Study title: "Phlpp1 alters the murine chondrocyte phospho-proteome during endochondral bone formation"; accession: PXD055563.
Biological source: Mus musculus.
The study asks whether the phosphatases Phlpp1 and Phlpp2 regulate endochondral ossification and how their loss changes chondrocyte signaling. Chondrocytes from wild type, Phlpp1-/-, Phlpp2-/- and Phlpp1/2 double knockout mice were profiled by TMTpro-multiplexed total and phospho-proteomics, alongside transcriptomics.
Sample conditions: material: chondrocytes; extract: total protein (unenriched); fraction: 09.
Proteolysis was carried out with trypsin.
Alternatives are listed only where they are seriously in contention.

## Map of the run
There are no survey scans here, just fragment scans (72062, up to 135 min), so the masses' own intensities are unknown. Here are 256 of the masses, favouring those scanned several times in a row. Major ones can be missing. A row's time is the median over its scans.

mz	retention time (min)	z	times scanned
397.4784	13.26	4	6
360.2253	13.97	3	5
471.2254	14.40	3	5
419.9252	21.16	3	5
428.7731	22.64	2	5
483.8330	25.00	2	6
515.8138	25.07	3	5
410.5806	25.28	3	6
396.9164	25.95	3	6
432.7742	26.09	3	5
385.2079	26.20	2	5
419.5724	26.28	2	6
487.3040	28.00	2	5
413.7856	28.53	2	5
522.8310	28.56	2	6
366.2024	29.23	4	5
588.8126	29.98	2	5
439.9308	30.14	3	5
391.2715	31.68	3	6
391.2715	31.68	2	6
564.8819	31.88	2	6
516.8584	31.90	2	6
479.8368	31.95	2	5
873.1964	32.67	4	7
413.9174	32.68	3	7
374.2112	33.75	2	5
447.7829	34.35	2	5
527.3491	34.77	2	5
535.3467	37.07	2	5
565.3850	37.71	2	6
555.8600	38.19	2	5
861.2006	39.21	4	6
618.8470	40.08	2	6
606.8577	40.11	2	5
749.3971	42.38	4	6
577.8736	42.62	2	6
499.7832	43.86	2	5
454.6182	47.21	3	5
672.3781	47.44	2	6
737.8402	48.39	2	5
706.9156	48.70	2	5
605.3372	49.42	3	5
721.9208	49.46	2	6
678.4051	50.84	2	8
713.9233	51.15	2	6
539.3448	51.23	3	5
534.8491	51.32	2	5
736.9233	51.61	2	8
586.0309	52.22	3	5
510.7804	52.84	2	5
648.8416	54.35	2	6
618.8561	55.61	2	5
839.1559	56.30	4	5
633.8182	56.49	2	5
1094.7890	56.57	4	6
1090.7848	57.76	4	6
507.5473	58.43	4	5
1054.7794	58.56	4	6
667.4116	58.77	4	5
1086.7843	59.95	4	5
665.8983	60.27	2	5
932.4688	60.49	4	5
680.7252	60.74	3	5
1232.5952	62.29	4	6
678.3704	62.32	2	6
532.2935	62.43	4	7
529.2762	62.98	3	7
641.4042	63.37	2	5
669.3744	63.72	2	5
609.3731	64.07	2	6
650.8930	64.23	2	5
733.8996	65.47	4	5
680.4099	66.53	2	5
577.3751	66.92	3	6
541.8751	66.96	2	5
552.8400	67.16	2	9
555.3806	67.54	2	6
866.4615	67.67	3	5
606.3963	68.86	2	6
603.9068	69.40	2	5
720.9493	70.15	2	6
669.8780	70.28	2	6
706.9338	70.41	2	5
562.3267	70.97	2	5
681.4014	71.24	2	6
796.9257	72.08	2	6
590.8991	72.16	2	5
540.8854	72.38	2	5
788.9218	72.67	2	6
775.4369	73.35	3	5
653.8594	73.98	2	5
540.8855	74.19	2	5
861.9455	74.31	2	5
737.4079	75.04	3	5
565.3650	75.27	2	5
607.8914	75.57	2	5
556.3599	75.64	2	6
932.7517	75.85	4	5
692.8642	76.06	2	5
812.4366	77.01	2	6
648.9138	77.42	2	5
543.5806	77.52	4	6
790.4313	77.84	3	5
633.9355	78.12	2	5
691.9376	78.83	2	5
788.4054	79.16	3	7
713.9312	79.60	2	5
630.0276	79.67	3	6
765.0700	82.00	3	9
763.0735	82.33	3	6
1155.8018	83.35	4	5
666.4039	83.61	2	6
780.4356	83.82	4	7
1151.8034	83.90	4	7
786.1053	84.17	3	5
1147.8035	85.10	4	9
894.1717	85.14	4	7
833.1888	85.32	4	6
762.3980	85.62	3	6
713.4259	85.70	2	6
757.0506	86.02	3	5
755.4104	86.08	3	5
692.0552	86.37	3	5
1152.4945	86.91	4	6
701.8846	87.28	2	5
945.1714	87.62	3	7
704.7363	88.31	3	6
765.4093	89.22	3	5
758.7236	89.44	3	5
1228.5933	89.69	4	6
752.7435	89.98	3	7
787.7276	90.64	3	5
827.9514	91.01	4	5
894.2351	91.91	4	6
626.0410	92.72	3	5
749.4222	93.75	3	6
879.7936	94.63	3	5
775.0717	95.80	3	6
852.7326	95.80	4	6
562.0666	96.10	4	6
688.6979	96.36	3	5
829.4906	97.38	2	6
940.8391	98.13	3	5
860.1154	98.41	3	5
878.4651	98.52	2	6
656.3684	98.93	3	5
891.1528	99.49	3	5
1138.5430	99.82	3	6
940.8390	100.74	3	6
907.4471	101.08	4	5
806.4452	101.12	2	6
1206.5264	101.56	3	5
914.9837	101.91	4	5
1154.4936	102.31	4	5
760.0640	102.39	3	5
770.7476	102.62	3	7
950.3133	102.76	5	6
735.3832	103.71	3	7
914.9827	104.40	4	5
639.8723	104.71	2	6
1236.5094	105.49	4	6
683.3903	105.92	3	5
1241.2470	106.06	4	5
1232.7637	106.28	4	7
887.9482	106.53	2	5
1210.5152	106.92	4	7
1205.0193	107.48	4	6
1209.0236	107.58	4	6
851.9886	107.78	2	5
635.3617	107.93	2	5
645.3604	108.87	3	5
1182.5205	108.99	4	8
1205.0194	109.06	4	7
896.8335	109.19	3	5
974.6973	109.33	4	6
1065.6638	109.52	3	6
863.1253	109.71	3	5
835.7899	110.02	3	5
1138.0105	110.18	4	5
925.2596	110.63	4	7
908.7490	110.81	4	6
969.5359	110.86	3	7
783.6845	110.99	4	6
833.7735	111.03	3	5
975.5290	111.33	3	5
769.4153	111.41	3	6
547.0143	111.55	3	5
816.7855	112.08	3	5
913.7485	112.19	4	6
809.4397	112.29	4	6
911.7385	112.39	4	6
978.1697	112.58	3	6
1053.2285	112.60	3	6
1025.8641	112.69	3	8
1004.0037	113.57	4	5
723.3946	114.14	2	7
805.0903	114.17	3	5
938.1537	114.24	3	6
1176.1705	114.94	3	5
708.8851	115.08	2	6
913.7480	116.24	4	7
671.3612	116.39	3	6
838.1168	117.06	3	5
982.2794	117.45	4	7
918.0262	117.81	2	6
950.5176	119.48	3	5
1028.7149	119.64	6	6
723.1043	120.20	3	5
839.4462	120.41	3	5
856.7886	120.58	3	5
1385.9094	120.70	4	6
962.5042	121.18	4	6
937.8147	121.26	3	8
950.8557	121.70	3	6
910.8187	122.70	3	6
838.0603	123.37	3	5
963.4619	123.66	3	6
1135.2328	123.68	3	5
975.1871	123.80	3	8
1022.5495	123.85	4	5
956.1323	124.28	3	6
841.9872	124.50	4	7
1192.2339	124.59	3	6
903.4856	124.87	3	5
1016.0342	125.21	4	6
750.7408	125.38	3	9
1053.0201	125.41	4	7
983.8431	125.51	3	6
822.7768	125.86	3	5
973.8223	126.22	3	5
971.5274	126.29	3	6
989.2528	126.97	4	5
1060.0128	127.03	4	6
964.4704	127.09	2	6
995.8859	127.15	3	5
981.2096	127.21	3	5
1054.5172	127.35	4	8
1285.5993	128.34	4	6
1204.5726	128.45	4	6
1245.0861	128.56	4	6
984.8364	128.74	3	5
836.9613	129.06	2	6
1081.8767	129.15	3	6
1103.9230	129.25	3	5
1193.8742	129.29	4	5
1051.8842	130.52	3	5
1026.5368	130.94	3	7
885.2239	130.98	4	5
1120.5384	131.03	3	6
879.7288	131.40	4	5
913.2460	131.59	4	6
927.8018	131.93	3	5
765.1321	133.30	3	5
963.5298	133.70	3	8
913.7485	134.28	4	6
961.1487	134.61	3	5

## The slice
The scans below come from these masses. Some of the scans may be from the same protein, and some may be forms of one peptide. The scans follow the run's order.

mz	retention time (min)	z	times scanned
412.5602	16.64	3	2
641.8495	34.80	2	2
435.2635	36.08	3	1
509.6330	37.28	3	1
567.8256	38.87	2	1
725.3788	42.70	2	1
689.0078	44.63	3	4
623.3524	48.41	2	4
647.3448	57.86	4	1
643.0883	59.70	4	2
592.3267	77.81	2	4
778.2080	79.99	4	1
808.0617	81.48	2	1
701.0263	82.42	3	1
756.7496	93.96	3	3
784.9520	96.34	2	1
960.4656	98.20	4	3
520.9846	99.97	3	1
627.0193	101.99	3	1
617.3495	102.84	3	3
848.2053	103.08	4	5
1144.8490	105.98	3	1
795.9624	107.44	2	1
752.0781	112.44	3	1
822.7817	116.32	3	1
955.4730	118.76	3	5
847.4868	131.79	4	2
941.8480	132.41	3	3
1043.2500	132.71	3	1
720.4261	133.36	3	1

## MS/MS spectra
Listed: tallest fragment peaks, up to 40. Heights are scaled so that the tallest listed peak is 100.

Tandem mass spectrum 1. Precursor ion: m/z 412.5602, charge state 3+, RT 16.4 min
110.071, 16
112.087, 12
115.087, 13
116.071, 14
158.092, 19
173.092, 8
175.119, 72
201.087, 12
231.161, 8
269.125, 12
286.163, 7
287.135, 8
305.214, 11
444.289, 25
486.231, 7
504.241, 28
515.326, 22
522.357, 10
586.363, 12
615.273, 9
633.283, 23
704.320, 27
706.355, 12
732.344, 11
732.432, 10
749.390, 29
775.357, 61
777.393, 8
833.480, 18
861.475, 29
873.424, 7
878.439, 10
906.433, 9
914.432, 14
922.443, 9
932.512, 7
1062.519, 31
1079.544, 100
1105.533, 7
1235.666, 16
Match: [+304.2071]-RAAEEAER, probability 99%
Source protein: Hepatocyte growth factor-regulated tyrosine kinase substrate (Hgs, Q99LI8)
Annotated peaks:
112.087	imm R-NH3
158.092	y1-NH3
173.092	internal AE-CO
175.119	y1
201.087	internal AE
231.161	b1++
287.135	y2-NH3
305.214	whole tag
486.231	y4-H2O
504.241	y4
515.326	b2-NH3
586.363	b3-NH3
615.273	y5-H2O
633.283	y5
704.320	y6
732.432	b4
775.357	y7
833.480	a5
861.475	b5
932.512	b6
1235.666	precursor

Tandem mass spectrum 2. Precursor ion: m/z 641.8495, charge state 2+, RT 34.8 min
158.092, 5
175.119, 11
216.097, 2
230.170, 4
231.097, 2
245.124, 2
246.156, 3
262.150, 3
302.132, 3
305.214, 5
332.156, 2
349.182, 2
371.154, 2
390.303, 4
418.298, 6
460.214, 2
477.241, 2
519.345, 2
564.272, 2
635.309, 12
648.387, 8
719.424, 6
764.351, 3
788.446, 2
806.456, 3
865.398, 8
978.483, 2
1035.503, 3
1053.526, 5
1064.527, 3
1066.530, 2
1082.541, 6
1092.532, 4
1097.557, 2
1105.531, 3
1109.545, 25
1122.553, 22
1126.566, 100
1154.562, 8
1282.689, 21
Match: [+304.2071]-ITEASQSSR, probability 99%
Source protein: N-alpha-acetyltransferase 25, NatB auxiliary subunit (Naa25, Q8BWZ3)
Annotated peaks:
158.092	y1-NH3
175.119	y1
245.124	y2-NH3
262.150	y2
302.132	internal TEA
305.214	whole tag
332.156	y3-NH3
349.182	y3
390.303	a1
418.298	b1
460.214	y4-NH3
477.241	y4
519.345	b2
564.272	y5
635.309	y6
648.387	b3
719.424	b4
764.351	y7
788.446	b5-H2O
806.456	b5
865.398	y8
1282.689	precursor

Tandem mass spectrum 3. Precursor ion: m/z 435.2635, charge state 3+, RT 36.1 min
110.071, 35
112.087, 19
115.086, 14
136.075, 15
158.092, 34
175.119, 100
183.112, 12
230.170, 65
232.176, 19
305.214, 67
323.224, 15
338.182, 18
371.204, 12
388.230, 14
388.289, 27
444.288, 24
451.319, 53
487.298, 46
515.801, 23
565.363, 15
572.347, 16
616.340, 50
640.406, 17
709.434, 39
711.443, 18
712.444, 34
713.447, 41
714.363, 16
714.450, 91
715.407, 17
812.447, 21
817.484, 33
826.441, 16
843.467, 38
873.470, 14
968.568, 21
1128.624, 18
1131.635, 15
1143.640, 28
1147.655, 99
Match: [+304.2071]-RQVEVNVR, probability 99%
Source protein: Hepatocyte growth factor-regulated tyrosine kinase substrate (Hgs, Q99LI8)
Annotated peaks:
112.087	imm R-NH3
158.092	y1-NH3
175.119	y1
305.214	whole tag
371.204	y3-NH3
388.230	y3
487.298	y4
515.801	b6++
572.347	b2-NH3
616.340	y5
715.407	y6
817.484	b4
826.441	y7-NH3
843.467	y7

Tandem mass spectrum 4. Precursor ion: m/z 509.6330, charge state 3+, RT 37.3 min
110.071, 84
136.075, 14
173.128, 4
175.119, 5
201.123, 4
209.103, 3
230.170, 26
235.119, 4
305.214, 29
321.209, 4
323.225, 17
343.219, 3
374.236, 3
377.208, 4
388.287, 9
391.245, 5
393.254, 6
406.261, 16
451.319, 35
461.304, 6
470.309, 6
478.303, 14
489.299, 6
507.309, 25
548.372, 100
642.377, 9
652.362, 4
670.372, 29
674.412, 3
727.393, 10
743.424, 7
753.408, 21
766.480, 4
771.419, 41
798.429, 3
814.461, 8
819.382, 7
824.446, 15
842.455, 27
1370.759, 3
Match: [+304.2071]-TTYTAHPK[+304.2071], probability 99%
Source protein: Hepatocyte growth factor-regulated tyrosine kinase substrate (Hgs, Q99LI8)
Annotated peaks:
110.071	imm H
136.075	imm Y
209.103	internal AH
235.119	internal HP
305.214	whole tag
343.219	y3++
406.261	b1
451.319	y1
489.299	b2-H2O
507.309	b2
548.372	y2
642.377	a3
652.362	b3-H2O
670.372	b3
743.424	a4
753.408	b4-H2O
771.419	b4
814.461	a5
824.446	b5-H2O
842.455	b5

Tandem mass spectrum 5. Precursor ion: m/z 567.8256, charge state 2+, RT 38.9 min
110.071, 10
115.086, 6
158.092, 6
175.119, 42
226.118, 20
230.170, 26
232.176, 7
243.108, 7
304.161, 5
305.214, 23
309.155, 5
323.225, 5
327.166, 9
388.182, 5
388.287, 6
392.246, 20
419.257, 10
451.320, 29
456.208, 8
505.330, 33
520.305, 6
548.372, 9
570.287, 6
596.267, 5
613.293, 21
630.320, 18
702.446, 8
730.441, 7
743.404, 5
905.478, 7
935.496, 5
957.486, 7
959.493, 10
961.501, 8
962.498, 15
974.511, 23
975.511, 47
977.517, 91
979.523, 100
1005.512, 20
Match: [+304.2071]-SLPQTER, probability 98%
Source protein: AN1-type zinc finger protein 1 (Zfand1, Q8BFR6)
Annotated peaks:
158.092	y1-NH3
175.119	y1
304.161	y2
305.214	whole tag
309.155	internal PQT-H2O
327.166	internal PQT
388.182	y3-NH3
392.246	b1
456.208	internal PQTE
505.330	b2
613.293	y5-NH3
630.320	y5
702.446	a4
730.441	b4
743.404	y6

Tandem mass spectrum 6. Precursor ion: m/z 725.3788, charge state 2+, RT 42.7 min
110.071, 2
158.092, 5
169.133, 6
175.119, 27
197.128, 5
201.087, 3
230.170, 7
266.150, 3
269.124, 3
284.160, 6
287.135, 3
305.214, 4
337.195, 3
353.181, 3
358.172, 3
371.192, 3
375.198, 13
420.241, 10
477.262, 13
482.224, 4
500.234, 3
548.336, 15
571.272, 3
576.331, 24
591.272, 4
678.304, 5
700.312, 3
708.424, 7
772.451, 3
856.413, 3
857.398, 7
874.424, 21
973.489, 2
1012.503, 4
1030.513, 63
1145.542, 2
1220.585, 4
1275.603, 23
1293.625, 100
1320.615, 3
Match: [+304.2071]-DGVPVSSEAER, probability 99%
Source protein: Endoplasmic reticulum-Golgi intermediate compartment protein 3 (Ergic3, Q9CQE7)
Annotated peaks:
158.092	y1-NH3
169.133	internal VP-CO
175.119	y1
197.128	internal VP
201.087	internal EA
266.150	internal PVS-H2O
284.160	internal PVS
287.135	y2-NH3
305.214	whole tag
358.172	y3-NH3
371.192	internal PVSS
375.198	y3
420.241	b1
477.262	b2
500.234	internal PVSSE
548.336	a3
571.272	internal PVSSEA
576.331	b3
591.272	y5
678.304	y6
772.451	b5
856.413	y8-H2O
857.398	y8-NH3
874.424	y8
973.489	y9
1012.503	y10-H2O
1030.513	y10

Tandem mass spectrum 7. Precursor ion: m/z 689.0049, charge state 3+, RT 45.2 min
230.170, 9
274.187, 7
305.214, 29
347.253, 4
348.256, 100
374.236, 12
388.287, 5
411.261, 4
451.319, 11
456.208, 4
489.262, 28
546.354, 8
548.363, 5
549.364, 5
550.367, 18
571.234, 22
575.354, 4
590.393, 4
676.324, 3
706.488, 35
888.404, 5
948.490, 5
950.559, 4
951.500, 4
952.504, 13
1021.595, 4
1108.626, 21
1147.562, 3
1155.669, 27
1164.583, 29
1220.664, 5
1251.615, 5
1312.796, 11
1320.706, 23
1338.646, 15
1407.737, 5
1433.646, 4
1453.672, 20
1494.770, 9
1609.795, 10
Match: [+304.2071]-C[+47.9847]DSSPDSAEDVRK[+304.2071], probability 90%
Source protein: Alpha-2-HS-glycoprotein (AHSG, P12763, Bos taurus), a common contaminant
Annotated peaks:
305.214	whole tag
411.261	y4++
451.319	y1
456.208	b1
571.234	b2
590.393	y2-NH3
706.488	y3
950.559	y5
1021.595	y6
1108.626	y7
1320.706	y9
1407.737	y10
1494.770	y11
1609.795	y12

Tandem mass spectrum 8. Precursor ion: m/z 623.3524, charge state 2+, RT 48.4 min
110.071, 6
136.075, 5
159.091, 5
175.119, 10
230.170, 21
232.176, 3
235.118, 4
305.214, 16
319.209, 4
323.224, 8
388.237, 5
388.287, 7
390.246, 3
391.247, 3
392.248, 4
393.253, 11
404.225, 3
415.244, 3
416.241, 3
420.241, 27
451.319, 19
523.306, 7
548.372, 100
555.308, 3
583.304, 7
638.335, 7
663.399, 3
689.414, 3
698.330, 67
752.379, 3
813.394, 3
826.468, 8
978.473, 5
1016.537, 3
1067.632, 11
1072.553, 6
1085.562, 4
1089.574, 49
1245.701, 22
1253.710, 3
Match: not identified

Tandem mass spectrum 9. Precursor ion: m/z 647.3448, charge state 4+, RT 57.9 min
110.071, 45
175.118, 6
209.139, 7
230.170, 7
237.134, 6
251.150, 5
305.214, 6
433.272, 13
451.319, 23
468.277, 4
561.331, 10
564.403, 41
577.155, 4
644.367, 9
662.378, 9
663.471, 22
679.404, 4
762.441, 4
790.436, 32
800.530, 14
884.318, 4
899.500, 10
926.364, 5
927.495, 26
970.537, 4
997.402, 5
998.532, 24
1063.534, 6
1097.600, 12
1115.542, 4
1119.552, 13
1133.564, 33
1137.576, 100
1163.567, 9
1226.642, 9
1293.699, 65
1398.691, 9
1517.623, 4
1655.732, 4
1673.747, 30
Match: [+304.2071]-QQTQHAVEGDC[+57.0215]DIHVLK[+304.2071], probability 99%
Source protein: Alpha-2-HS-glycoprotein (AHSG, P12763, Bos taurus), a common contaminant
Annotated peaks:
110.071	imm H
209.139	internal HV-CO
237.134	internal HV
251.150	internal IH
305.214	whole tag
433.272	b1
451.319	y1
561.331	b2
564.403	y2
644.367	b3-H2O
662.378	b3
663.471	y3
762.441	a4
790.436	b4
800.530	y4
899.500	a5
927.495	b5
970.537	a6
998.532	b6
1097.600	b7
1226.642	b8
1398.691	b10
1655.732	b12-H2O
1673.747	b12

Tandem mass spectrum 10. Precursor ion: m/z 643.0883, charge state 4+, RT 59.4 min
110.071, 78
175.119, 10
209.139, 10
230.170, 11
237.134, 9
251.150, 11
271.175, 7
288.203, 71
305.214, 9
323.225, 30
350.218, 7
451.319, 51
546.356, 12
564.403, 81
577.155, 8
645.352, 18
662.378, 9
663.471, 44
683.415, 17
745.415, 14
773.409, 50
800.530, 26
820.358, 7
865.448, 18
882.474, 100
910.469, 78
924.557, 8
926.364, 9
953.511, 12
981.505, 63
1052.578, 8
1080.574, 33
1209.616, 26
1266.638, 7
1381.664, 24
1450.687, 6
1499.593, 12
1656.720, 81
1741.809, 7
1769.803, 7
Relative to scan 9, the neutral mass is about 17.03 Da lighter. The peaks in common include scan 9's b3, y1, y2, y3 and y4. Moved by the same mass: that scan's b4 to 773.409, b5 to 910.469, b6 to 981.505, b7 to 1080.574, b8 to 1209.616.
Match: [+304.2071]-QQTQ[-17.0265]HAVEGDC[+57.0215]DIHVLK[+304.2071], probability 55%; else [+304.2071]-Q[-17.0265]QTQHAVEGDC[+57.0215]DIHVLK[+304.2071], probability 10%; else [+304.2071]-QQ[-17.0265]TQHAVEGDC[+57.0215]DIHVLK[+304.2071], probability 10%
Too few site-determining ions to place the modification firmly.
Source protein: Alpha-2-HS-glycoprotein (AHSG, P12763, Bos taurus), a common contaminant, if the peptide is right
Annotated peaks (first sequence):
110.071	imm H
209.139	internal HV-CO
237.134	internal HV
251.150	internal IH
305.214	whole tag
350.218	internal IHV
451.319	y1
564.403	y2
645.352	b3-NH3
662.378	b3
663.471	y3
745.415	a4
773.409	b4
800.530	y4
820.358	b12-NH3++
882.474	a5
910.469	b5
953.511	a6
981.505	b6
1052.578	a7
1080.574	b7
1209.616	b8
1266.638	b9
1381.664	b10
1656.720	b12
1741.809	a13
1769.803	b13

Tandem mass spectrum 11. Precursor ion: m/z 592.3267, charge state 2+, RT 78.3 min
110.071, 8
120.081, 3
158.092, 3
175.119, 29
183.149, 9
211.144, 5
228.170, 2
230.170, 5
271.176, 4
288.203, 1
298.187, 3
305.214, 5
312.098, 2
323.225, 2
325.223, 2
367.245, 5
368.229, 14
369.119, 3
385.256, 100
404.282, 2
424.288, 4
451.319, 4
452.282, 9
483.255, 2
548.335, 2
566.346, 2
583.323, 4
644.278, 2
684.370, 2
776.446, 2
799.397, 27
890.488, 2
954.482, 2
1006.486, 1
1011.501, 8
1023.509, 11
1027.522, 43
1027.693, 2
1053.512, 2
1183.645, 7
Match: [+304.2071]-FMTDPIR, probability 99%
Source protein: Eukaryotic initiation factor 4A-III (Eif4a3, Q91VC3)
Annotated peaks:
120.081	imm F
158.092	y1-NH3
175.119	y1
183.149	internal PI-CO
211.144	internal PI
271.176	y2-NH3
288.203	y2
305.214	whole tag
367.245	y3-H2O
368.229	y3-NH3
385.256	y3
424.288	a1
452.282	b1
483.255	y4-NH3
583.323	b2
684.370	b3
799.397	b4
1183.645	precursor

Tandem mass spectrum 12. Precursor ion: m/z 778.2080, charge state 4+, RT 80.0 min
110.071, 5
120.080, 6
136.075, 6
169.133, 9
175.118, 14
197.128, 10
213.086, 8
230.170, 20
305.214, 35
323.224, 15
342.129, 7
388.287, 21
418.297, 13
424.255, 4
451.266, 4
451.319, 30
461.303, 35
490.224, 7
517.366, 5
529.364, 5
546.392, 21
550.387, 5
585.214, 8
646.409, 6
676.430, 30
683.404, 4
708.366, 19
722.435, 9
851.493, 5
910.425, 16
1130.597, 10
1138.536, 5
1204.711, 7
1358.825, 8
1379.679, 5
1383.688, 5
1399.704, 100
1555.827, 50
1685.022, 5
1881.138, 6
Match: LK[+304.2071]PDEGGEVPVLNVSYK[+304.2071]PQK[+304.2071], probability 90%
Source protein: ATP-binding cassette sub-family E member 1 (Abce1, P61222)
Annotated peaks:
136.075	imm Y
305.214	whole tag
342.129	internal PDE
424.255	internal PVLN
451.319	y1
529.364	b2-NH3
546.392	b2
585.214	internal PDEGGE
676.430	y3
683.404	internal SYK[+304.2071]
1130.597	b8
1358.825	y6
1685.022	y9
1881.138	y11

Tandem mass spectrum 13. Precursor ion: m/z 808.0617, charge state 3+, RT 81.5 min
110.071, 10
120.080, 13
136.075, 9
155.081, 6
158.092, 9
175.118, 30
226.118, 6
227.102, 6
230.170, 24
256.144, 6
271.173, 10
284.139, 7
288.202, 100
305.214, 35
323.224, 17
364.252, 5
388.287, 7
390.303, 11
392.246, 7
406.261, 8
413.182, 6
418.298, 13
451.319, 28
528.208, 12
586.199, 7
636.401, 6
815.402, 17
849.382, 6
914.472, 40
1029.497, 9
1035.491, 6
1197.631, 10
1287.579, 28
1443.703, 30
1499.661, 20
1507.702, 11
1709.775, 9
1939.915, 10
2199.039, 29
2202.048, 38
Match: [+304.2071]-SM[+15.9949]NLRPEEDDVPWEDLR at M+1, probability 90%
Source protein: N-alpha-acetyltransferase 25, NatB auxiliary subunit (Naa25, Q8BWZ3)
Annotated peaks:
158.092	y1-NH3
175.118	y1
271.173	y2-NH3
288.202	y2
305.214	whole tag
364.252	a1
392.246	b1
413.182	internal PWE
528.208	internal PWED
586.199	internal PEEDD
815.402	y6
914.472	y7
1029.497	y8
1443.703	b10-CH4SO
1499.661	y12
1507.702	b10

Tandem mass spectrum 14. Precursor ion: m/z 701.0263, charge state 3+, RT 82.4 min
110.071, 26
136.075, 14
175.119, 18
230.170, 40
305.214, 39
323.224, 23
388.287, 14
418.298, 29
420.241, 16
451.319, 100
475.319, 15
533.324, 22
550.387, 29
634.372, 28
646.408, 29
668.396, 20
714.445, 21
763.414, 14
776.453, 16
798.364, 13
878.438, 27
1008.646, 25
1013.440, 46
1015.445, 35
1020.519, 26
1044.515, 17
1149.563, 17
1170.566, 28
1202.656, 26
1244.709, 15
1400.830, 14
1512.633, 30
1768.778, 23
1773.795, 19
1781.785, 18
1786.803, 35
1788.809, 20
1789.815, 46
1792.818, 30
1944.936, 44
Match: unidentified

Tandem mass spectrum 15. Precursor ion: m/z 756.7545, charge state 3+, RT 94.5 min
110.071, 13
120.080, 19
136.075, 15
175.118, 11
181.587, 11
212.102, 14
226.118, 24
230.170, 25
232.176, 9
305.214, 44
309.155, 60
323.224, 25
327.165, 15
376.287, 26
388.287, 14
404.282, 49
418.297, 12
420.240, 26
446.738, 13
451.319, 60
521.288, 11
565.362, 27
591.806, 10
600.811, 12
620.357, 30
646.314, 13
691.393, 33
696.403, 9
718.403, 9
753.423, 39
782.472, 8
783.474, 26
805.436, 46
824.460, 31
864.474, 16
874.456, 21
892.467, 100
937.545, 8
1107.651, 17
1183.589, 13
Match: [+304.2071]-N[+0.9840]TVANSPQTLLAGMNK[+304.2071], probability 99%
Source protein: ATP-binding cassette sub-family E member 1 (Abce1, P61222)
Annotated peaks:
226.118	internal PQ
305.214	whole tag
309.155	internal PQT-H2O
327.165	internal PQT
420.240	b1
451.319	y1
521.288	b2
565.362	y2
620.357	b3
691.393	b4
696.403	y3
753.423	y4
805.436	b5
824.460	y5
864.474	a6
874.456	b6-H2O
892.467	b6
937.545	y6

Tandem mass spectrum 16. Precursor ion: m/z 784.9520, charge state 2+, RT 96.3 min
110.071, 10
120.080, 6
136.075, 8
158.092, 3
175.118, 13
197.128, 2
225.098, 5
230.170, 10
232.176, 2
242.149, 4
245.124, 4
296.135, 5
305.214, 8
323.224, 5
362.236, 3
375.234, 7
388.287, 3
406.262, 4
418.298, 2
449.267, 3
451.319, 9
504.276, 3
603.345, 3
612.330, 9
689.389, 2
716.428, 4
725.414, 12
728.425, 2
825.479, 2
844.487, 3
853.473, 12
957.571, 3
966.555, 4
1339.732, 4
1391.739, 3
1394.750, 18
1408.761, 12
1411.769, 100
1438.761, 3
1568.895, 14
Match: [+304.2071]-GSYLQLVEISR, probability 99%
Source protein: Alpha-2-HS-glycoprotein (AHSG, P12763, Bos taurus), a common contaminant
Annotated peaks:
136.075	imm Y
158.092	y1-NH3
175.118	y1
245.124	y2-NH3
305.214	whole tag
362.236	b1
375.234	y3
449.267	b2
504.276	y4
603.345	y5
612.330	b3
716.428	y6
725.414	b4
825.479	a5
844.487	y7
853.473	b5
957.571	y8
966.555	b6
1568.895	precursor

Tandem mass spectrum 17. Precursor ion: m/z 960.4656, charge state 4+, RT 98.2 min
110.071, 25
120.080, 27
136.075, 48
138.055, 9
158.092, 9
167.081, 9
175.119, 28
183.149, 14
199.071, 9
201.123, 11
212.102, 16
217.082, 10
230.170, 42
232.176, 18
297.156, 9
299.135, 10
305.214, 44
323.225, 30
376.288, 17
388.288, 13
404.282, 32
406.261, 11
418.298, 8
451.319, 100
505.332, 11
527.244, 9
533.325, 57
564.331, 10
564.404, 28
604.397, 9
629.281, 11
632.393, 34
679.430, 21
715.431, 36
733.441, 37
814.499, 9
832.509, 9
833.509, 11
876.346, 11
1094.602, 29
Match: [+304.2071]-VEVTVFDPNSLDPNRC[+57.0215]ESC[+57.0215]YGAESEDIK[+304.2071], probability 90%
Source protein: Endoplasmic reticulum-Golgi intermediate compartment protein 3 (Ergic3, Q9CQE7)
Annotated peaks:
120.080	imm F
136.075	imm Y
199.071	internal ES-H2O
201.123	internal VT
212.102	internal PN
217.082	internal ES
299.135	internal PNS
305.214	whole tag
376.288	a1
404.282	b1
451.319	y1
505.332	a2
527.244	internal PNSLD
533.325	b2
564.404	y2
604.397	a3
632.393	b3
679.430	y3
715.431	b4-H2O
733.441	b4
814.499	b5-H2O
832.509	b5
1094.602	b7

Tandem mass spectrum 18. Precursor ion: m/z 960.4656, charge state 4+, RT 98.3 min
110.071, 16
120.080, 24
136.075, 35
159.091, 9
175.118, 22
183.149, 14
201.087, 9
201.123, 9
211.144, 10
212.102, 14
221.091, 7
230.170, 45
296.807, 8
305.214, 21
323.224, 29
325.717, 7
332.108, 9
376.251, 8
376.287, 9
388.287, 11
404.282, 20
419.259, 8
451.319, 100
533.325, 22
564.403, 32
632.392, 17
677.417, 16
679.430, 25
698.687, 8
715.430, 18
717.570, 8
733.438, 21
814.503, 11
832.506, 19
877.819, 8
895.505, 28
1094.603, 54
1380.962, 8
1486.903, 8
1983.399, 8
Same precursor as scan 17 and at about the same time. Recurring here: scan 17's b2, b3, b4, b5, b7, y1, y2 and y3.
Match: [+304.2071]-VEVTVFDPNSLDPNRC[+57.0215]ESC[+57.0215]YGAESEDIK[+304.2071], probability 90%
Source protein: Endoplasmic reticulum-Golgi intermediate compartment protein 3 (Ergic3, Q9CQE7)
Annotated peaks:
120.080	imm F
136.075	imm Y
201.087	internal AE
201.123	internal VT
212.102	internal PN
221.091	internal YG
305.214	whole tag
332.108	internal SED
376.287	a1
404.282	b1
451.319	y1
533.325	b2
564.403	y2
632.392	b3
679.430	y3
715.430	b4-H2O
733.438	b4
814.503	b5-H2O
832.506	b5
895.505	y5
1094.603	b7

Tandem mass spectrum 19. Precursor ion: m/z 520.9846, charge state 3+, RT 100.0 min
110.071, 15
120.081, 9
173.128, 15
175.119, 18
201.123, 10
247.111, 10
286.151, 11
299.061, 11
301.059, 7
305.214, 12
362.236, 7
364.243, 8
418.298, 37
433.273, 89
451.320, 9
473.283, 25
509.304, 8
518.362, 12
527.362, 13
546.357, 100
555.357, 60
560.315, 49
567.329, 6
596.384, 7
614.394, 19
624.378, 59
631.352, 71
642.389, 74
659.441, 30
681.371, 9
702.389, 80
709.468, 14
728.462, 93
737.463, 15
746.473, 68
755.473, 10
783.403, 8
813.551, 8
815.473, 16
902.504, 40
Match: [+304.2071]-QLLSLAASGLQR, probability 99%
Source protein: Nucleoporin p58/p45 (Nup58, Q8R332)
Annotated peaks:
173.128	internal LS-CO
175.119	y1
201.123	internal LS
286.151	y2-NH3
305.214	whole tag
433.273	b1
473.283	y4
518.362	a2
546.357	b2
560.315	y5
631.352	y6
659.441	b3
702.389	y7
728.462	b4-H2O
746.473	b4
815.473	y8
902.504	y9

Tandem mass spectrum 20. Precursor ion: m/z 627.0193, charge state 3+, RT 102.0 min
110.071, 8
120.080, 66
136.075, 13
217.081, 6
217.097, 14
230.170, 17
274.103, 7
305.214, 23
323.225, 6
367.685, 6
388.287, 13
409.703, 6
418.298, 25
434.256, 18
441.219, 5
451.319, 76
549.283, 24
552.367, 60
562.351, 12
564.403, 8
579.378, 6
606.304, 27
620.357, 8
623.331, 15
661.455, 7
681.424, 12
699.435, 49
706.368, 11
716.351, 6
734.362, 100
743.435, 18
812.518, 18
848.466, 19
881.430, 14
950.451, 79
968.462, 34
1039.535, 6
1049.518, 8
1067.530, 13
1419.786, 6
Match: [+304.2071]-Q[+0.9840]DGQFSVLFTK[+304.2071], probability 99%
Source protein: Alpha-2-HS-glycoprotein (AHSG, P12763, Bos taurus), a common contaminant
Annotated peaks:
120.080	imm F
305.214	whole tag
434.256	b1
451.319	y1
549.283	b2
552.367	y2
606.304	b3
681.424	y3-H2O
699.435	y3
706.368	a4
716.351	b4-H2O
734.362	b4
812.518	y4
881.430	b5
950.451	b6-H2O
968.462	b6
1039.535	a7
1049.518	b7-H2O
1067.530	b7

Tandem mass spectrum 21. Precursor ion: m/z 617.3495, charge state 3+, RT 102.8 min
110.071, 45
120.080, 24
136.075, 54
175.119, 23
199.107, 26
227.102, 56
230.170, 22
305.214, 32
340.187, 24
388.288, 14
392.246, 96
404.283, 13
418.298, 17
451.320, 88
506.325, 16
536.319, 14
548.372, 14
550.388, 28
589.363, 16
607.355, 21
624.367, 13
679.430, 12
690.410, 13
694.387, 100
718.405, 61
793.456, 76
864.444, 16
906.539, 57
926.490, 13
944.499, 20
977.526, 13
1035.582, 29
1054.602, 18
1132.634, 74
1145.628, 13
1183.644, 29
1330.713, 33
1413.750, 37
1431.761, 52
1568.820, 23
Match: [+304.2071]-SPQTPELVSALTFR, probability 99%
Source protein: Constitutive coactivator of PPAR-gamma-like protein 2 (Fam120c, Q8C3F2)
Annotated peaks:
120.080	imm F
175.119	y1
199.107	internal TP
227.102	internal PE
305.214	whole tag
340.187	internal PEL
392.246	b1
536.319	y4
589.363	a3
607.355	y5
690.410	a4
694.387	y6
718.405	b4
793.456	y7
906.539	y8
926.490	b6-H2O
944.499	b6
1035.582	y9
1132.634	y10

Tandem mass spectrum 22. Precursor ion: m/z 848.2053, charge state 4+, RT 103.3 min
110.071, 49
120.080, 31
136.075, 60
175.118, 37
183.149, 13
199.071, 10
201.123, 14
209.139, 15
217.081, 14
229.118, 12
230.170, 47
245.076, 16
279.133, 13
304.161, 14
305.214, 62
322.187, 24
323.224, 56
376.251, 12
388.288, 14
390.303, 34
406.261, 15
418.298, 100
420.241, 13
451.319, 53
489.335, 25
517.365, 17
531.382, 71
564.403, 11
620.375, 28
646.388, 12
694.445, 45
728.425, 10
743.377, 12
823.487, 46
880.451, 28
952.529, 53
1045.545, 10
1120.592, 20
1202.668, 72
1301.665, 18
Match: no peptide assigned

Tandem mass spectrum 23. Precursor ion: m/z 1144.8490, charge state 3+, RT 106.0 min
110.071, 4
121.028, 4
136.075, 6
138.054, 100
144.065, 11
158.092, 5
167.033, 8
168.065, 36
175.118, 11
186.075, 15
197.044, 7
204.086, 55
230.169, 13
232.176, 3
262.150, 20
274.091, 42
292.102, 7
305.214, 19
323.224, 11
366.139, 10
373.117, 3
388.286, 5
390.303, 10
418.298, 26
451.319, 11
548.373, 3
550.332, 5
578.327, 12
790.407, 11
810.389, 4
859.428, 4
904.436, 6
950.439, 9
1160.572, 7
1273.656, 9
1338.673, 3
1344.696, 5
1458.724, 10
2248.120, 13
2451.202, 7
Match: [+304.2071]-LC[+57.0215]PDC[+57.0215]PLLAPLN[+1386.4920]DSR at M+1, probability 90%
Source protein: Alpha-2-HS-glycoprotein (AHSG, P12763, Bos taurus), a common contaminant
Annotated peaks:
138.054	ox HexNAc fragment
144.065	ox HexNAc fragment
158.092	y1-NH3
168.065	ox HexNAc-2H2O
175.118	y1
186.075	ox HexNAc-H2O
204.086	ox HexNAc
262.150	y2
274.091	ox NeuAc-H2O
292.102	ox NeuAc
305.214	whole tag
366.139	ox HexHexNAc
373.117	internal C[+57.0215]PD
390.303	a1
418.298	b1
550.332	a2
578.327	b2
790.407	b4
950.439	b5
1160.572	b7
1273.656	b8
1344.696	b9
2248.120	Y1
2451.202	Y2

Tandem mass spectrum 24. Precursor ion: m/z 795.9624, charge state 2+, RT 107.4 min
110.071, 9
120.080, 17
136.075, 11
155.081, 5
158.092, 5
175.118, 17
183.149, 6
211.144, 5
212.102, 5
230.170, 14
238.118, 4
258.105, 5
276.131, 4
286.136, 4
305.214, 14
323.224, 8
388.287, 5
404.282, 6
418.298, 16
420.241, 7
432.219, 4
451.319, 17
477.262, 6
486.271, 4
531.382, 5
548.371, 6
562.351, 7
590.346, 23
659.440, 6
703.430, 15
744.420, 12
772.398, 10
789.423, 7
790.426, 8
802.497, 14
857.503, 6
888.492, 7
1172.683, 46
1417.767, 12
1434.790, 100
Match: [+304.2071]-DGLIVPIFQER, probability 99%
Source protein: Tissue alpha-L-fucosidase (Fuca1, Q99LJ1)
Annotated peaks:
120.080	imm F
158.092	y1-NH3
175.118	y1
305.214	whole tag
420.241	b1
432.219	y3
477.262	b2
486.271	internal PIFQ
562.351	a3
590.346	b3
703.430	b4
772.398	y6-NH3
789.423	y6
802.497	b5
888.492	y7

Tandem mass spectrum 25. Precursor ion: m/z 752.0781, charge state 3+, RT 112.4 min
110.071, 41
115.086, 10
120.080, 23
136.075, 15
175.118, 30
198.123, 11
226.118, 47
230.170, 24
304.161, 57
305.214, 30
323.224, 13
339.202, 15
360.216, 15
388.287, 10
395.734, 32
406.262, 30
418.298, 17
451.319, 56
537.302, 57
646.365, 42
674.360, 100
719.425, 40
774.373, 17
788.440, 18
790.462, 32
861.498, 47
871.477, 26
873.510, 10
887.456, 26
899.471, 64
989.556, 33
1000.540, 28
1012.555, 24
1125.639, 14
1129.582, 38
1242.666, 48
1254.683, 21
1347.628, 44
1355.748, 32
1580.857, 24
Match: [+304.2071]-TMHPQLLELLNQLDER, probability 99%
Source protein: Hepatocyte growth factor-regulated tyrosine kinase substrate (Hgs, Q99LI8)
Annotated peaks:
110.071	imm H
175.118	y1
198.123	internal PQ-CO
226.118	internal PQ
304.161	y2
305.214	whole tag
339.202	internal PQL
406.262	b1
537.302	b2
646.365	a3
674.360	b3
774.373	y6
871.477	a5
887.456	y7
899.471	b5
1000.540	y8
1012.555	b6
1125.639	b7
1129.582	y9
1242.666	y10
1254.683	b8
1355.748	y11
1580.857	y13

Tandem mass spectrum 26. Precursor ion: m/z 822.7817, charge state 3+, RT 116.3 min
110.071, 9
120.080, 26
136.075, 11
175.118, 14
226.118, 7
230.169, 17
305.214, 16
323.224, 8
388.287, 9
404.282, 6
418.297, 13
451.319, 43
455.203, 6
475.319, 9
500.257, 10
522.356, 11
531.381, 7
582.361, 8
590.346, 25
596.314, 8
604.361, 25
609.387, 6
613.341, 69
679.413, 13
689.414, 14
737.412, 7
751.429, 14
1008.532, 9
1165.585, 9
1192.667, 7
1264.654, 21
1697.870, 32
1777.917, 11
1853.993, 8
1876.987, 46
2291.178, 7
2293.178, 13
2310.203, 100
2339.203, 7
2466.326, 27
Match: [+304.2071]-GLDVPQVSLIINYDLPNNR plus a sodium ion in place of a proton (+21.982 Da), site not determined, probability 40%
Source protein: Eukaryotic initiation factor 4A-III (Eif4a3, Q91VC3), if the peptide is right
Annotated peaks:
136.075	imm Y
175.118	y1
305.214	whole tag
475.319	b2
500.257	y4
590.346	b3
596.314	y5-NH3
613.341	y5
689.414	b4
1777.917	y15
1853.993	b14
1876.987	y16
2466.326	precursor

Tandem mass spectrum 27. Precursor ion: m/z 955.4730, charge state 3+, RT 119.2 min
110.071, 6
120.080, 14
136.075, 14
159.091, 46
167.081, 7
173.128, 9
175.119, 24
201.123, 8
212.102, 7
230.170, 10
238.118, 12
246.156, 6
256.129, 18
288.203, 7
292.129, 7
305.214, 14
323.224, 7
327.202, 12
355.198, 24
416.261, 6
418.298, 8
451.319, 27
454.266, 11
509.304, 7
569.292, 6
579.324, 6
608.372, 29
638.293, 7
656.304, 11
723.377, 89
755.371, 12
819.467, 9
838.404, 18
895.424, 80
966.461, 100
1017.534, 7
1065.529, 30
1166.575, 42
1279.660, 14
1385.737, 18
Match: no reliable match

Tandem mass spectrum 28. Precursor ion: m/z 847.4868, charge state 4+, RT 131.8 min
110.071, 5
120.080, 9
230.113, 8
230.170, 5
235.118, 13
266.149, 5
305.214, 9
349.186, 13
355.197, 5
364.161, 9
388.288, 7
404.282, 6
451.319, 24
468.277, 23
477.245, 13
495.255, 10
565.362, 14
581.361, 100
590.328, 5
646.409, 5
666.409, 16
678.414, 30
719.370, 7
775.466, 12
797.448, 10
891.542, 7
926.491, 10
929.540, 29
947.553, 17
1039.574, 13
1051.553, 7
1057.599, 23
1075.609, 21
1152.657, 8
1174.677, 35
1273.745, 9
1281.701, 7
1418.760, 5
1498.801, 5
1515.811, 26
Match: [+304.2071]-YLPPATQVVLISATLPHEILEMTNK[+304.2071], probability 99%
Source protein: Eukaryotic initiation factor 4A-III (Eif4a3, Q91VC3)
Annotated peaks:
110.071	imm H
230.113	internal TQ
235.118	internal PH
266.149	internal PPA
305.214	whole tag
364.161	internal PHE
451.319	y1
468.277	b1
477.245	internal LPHE
495.255	internal PPATQ
565.362	y2
581.361	b2
590.328	internal PHEIL
666.409	y3
678.414	b3
719.370	internal PHEILE
775.466	b4
797.448	y4
926.491	y5
929.540	b6-H2O
947.553	b6
1039.574	y6
1057.599	y16++
1075.609	b7
1152.657	y7
1174.677	b8
1273.745	b9
1281.701	y8
1418.760	y9
1515.811	y10

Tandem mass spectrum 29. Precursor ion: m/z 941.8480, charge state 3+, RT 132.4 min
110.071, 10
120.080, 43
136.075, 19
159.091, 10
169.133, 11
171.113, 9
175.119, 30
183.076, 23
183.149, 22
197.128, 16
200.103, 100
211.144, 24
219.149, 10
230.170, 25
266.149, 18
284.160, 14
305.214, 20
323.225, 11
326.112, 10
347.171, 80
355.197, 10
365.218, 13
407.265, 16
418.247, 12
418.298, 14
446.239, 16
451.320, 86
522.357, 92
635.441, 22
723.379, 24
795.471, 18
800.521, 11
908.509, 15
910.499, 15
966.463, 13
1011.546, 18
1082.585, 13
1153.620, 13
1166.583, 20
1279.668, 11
Match: AQFVPLPVSVSVEFAVAATDC[+57.0215]IAK[+304.2071], probability 90%
Source protein: Alpha-2-HS-glycoprotein (AHSG, P12763, Bos taurus), a common contaminant
Annotated peaks:
120.080	imm F
169.133	internal VP-CO
171.113	internal AV
183.076	b2-NH3
183.149	internal PL-CO
197.128	internal VP
200.103	b2
211.144	internal PL
266.149	internal PVS-H2O
284.160	internal PVS
305.214	whole tag
347.171	b3
407.265	internal VPLP
418.247	a4
446.239	b4
451.320	y1
522.357	y2
635.441	y3
795.471	y4
910.499	y5
1011.546	y6
1082.585	y7
1153.620	y8

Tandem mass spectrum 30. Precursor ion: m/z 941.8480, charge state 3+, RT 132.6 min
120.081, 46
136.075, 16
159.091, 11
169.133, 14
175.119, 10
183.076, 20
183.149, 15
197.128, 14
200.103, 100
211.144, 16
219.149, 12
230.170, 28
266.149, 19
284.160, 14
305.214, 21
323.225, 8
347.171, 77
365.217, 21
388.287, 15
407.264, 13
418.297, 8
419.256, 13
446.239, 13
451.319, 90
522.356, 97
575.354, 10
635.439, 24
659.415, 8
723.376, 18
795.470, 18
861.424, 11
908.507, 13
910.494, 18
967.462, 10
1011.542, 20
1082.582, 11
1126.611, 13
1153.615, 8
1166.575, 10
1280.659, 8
Same precursor as scan 29 and at about the same time. Recurring here: scan 29's y1, y2, y3, y4, y5, y6, y7 and y8.
Match: AQFVPLPVSVSVEFAVAATDC[+57.0215]IAK[+304.2071], probability 90%
Source protein: Alpha-2-HS-glycoprotein (AHSG, P12763, Bos taurus), a common contaminant
Annotated peaks:
120.081	imm F
169.133	internal VP-CO
183.076	b2-NH3
183.149	internal PL-CO
197.128	internal VP
200.103	b2
211.144	internal PL
266.149	internal PVS-H2O
284.160	internal PVS
305.214	whole tag
347.171	b3
407.264	internal VPLP
446.239	b4
451.319	y1
522.356	y2
635.439	y3
795.470	y4
910.494	y5
1011.542	y6
1082.582	y7
1153.615	y8

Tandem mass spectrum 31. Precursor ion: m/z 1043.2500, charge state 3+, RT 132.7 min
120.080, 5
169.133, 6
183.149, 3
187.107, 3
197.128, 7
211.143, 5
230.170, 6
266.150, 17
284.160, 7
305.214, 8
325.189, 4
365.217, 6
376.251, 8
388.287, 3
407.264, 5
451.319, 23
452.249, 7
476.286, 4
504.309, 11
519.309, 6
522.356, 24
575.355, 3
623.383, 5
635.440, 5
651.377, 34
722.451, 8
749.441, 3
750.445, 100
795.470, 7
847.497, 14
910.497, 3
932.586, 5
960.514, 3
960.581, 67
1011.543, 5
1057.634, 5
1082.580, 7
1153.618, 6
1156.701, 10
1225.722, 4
Relative to scan 29, this peptide measures about 304.21 Da heavier. Recurring here: that scan's y1, y2, y3, y4, y5, y6, y7 and y8. Shifted by that mass: scan 29's b2 to 504.309, b3 to 651.377, b4 to 750.445.
Match: [+304.2071]-AQFVPLPVSVSVEFAVAATDC[+57.0215]IAK[+304.2071], probability 99%
Source protein: Alpha-2-HS-glycoprotein (AHSG, P12763, Bos taurus), a common contaminant
Annotated peaks:
120.080	imm F
169.133	internal VP-CO
183.149	internal PL-CO
187.107	internal VS
197.128	internal VP
211.143	internal PL
266.150	internal PVS-H2O
284.160	internal PVS
305.214	whole tag
376.251	b1
407.264	internal VPLP
451.319	y1
504.309	b2
522.356	y2
623.383	a3
635.440	y3
651.377	b3
722.451	a4
750.445	b4
795.470	y4
847.497	b5
910.497	y5
932.586	a6
960.581	b6
1011.543	y6
1057.634	b7
1082.580	y7
1153.618	y8
1156.701	b8
1225.722	b9-H2O

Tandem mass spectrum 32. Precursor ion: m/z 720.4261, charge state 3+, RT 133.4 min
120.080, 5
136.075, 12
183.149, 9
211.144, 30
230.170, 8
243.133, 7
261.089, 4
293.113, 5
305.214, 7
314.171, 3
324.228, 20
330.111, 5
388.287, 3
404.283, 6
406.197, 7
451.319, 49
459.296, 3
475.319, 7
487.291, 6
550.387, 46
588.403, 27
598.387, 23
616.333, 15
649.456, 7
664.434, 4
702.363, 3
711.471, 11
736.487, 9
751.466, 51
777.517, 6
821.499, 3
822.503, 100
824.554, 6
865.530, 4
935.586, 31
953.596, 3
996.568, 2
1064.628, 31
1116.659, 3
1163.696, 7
Match: [+304.2071]-VALYALEVMESVVK[+304.2071], probability 99%
Source protein: Hepatocyte growth factor-regulated tyrosine kinase substrate (Hgs, Q99LI8)
Annotated peaks:
136.075	imm Y
243.133	internal LE
261.089	internal ME
305.214	whole tag
314.171	internal ALE
404.283	b1
451.319	y1
475.319	b2
550.387	y2
588.403	b3
649.456	y3
736.487	y4
751.466	b4
822.503	b5
865.530	y5
935.586	b6
996.568	y6
1064.628	b7
1163.696	b8

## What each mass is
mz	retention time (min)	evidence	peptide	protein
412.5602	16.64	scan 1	[+304.2071]-RAAEEAER	Hgs
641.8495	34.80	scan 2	[+304.2071]-ITEASQSSR	Naa25
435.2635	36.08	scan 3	[+304.2071]-RQVEVNVR	Hgs
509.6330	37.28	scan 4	[+304.2071]-TTYTAHPK[+304.2071]	Hgs
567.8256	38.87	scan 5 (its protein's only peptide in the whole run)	[+304.2071]-SLPQTER	Zfand1 (rests on one peptide)
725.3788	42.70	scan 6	[+304.2071]-DGVPVSSEAER	Ergic3
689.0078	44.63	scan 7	[+304.2071]-C[+47.9847]DSSPDSAEDVRK[+304.2071]	AHSG of Bos taurus, a contaminant
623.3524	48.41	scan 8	unknown	-
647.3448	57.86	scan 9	[+304.2071]-QQTQHAVEGDC[+57.0215]DIHVLK[+304.2071]	AHSG of Bos taurus, a contaminant
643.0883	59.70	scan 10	[+304.2071]-QQTQ[-17.0265]HAVEGDC[+57.0215]DIHVLK[+304.2071] (uncertain)	AHSG of Bos taurus, a contaminant, if the peptide is right
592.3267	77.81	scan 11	[+304.2071]-FMTDPIR	Eif4a3
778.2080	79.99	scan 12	LK[+304.2071]PDEGGEVPVLNVSYK[+304.2071]PQK[+304.2071]	Abce1
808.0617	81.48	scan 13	[+304.2071]-SM[+15.9949]NLRPEEDDVPWEDLR at M+1	Naa25
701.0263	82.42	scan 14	unknown	-
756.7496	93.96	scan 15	[+304.2071]-N[+0.9840]TVANSPQTLLAGMNK[+304.2071]	Abce1
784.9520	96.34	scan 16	[+304.2071]-GSYLQLVEISR	AHSG of Bos taurus, a contaminant
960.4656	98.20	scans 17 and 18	[+304.2071]-VEVTVFDPNSLDPNRC[+57.0215]ESC[+57.0215]YGAESEDIK[+304.2071]	Ergic3
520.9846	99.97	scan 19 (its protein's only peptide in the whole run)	[+304.2071]-QLLSLAASGLQR	Nup58 (rests on one peptide)
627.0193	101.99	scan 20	[+304.2071]-Q[+0.9840]DGQFSVLFTK[+304.2071]	AHSG of Bos taurus, a contaminant
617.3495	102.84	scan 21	[+304.2071]-SPQTPELVSALTFR	Fam120c
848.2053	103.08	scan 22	unknown	-
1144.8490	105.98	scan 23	[+304.2071]-LC[+57.0215]PDC[+57.0215]PLLAPLN[+1386.4920]DSR at M+1	AHSG of Bos taurus, a contaminant
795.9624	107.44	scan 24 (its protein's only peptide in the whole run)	[+304.2071]-DGLIVPIFQER	Fuca1 (rests on one peptide)
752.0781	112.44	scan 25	[+304.2071]-TMHPQLLELLNQLDER	Hgs
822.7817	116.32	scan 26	[+304.2071]-GLDVPQVSLIINYDLPNNR with a sodium ion in place of a proton (+21.982 Da); the site is not settled (only a guess)	Eif4a3, if the peptide is right
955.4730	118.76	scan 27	unknown	-
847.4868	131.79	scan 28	[+304.2071]-YLPPATQVVLISATLPHEILEMTNK[+304.2071]	Eif4a3
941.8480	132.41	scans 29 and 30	AQFVPLPVSVSVEFAVAATDC[+57.0215]IAK[+304.2071]	AHSG of Bos taurus, a contaminant
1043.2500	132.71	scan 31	[+304.2071]-AQFVPLPVSVSVEFAVAATDC[+57.0215]IAK[+304.2071]	AHSG of Bos taurus, a contaminant
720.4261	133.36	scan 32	[+304.2071]-VALYALEVMESVVK[+304.2071]	Hgs

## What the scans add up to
- Scans 1, 3, 4, 25 and 32: 5 peptides of Hepatocyte growth factor-regulated tyrosine kinase substrate (Hgs, Q99LI8). These scans cover residues 60-73, 98-105, 284-291, 446-461 and 495-502 of its 775 residues.
- Scans 2 and 13: 2 peptides of N-alpha-acetyltransferase 25, NatB auxiliary subunit (Naa25, Q8BWZ3). These scans cover residues 310-318 and 637-653 of its 972 residues.
- Scans 6, 17 and 18: 2 peptides of Endoplasmic reticulum-Golgi intermediate compartment protein 3 (Ergic3, Q9CQE7). These scans cover residues 111-121 and 127-154 of its 383 residues.
- Scans 7, 9, 16, 20, 23, 29, 30 and 31: 6 peptides of Alpha-2-HS-glycoprotein (AHSG, P12763, Bos taurus), a common contaminant. These scans cover residues 104-159 and 177-211 of its 359 residues. Scan 10 may belong here too.
- Scans 11 and 28: 2 peptides of Eukaryotic initiation factor 4A-III (Eif4a3, Q91VC3). These scans cover residues 207-238 of its 411 residues. Scan 26 may belong here too.
- Scans 12 and 15: 2 peptides of ATP-binding cassette sub-family E member 1 (Abce1, P61222). These scans cover residues 396-415 and 542-557 of its 599 residues.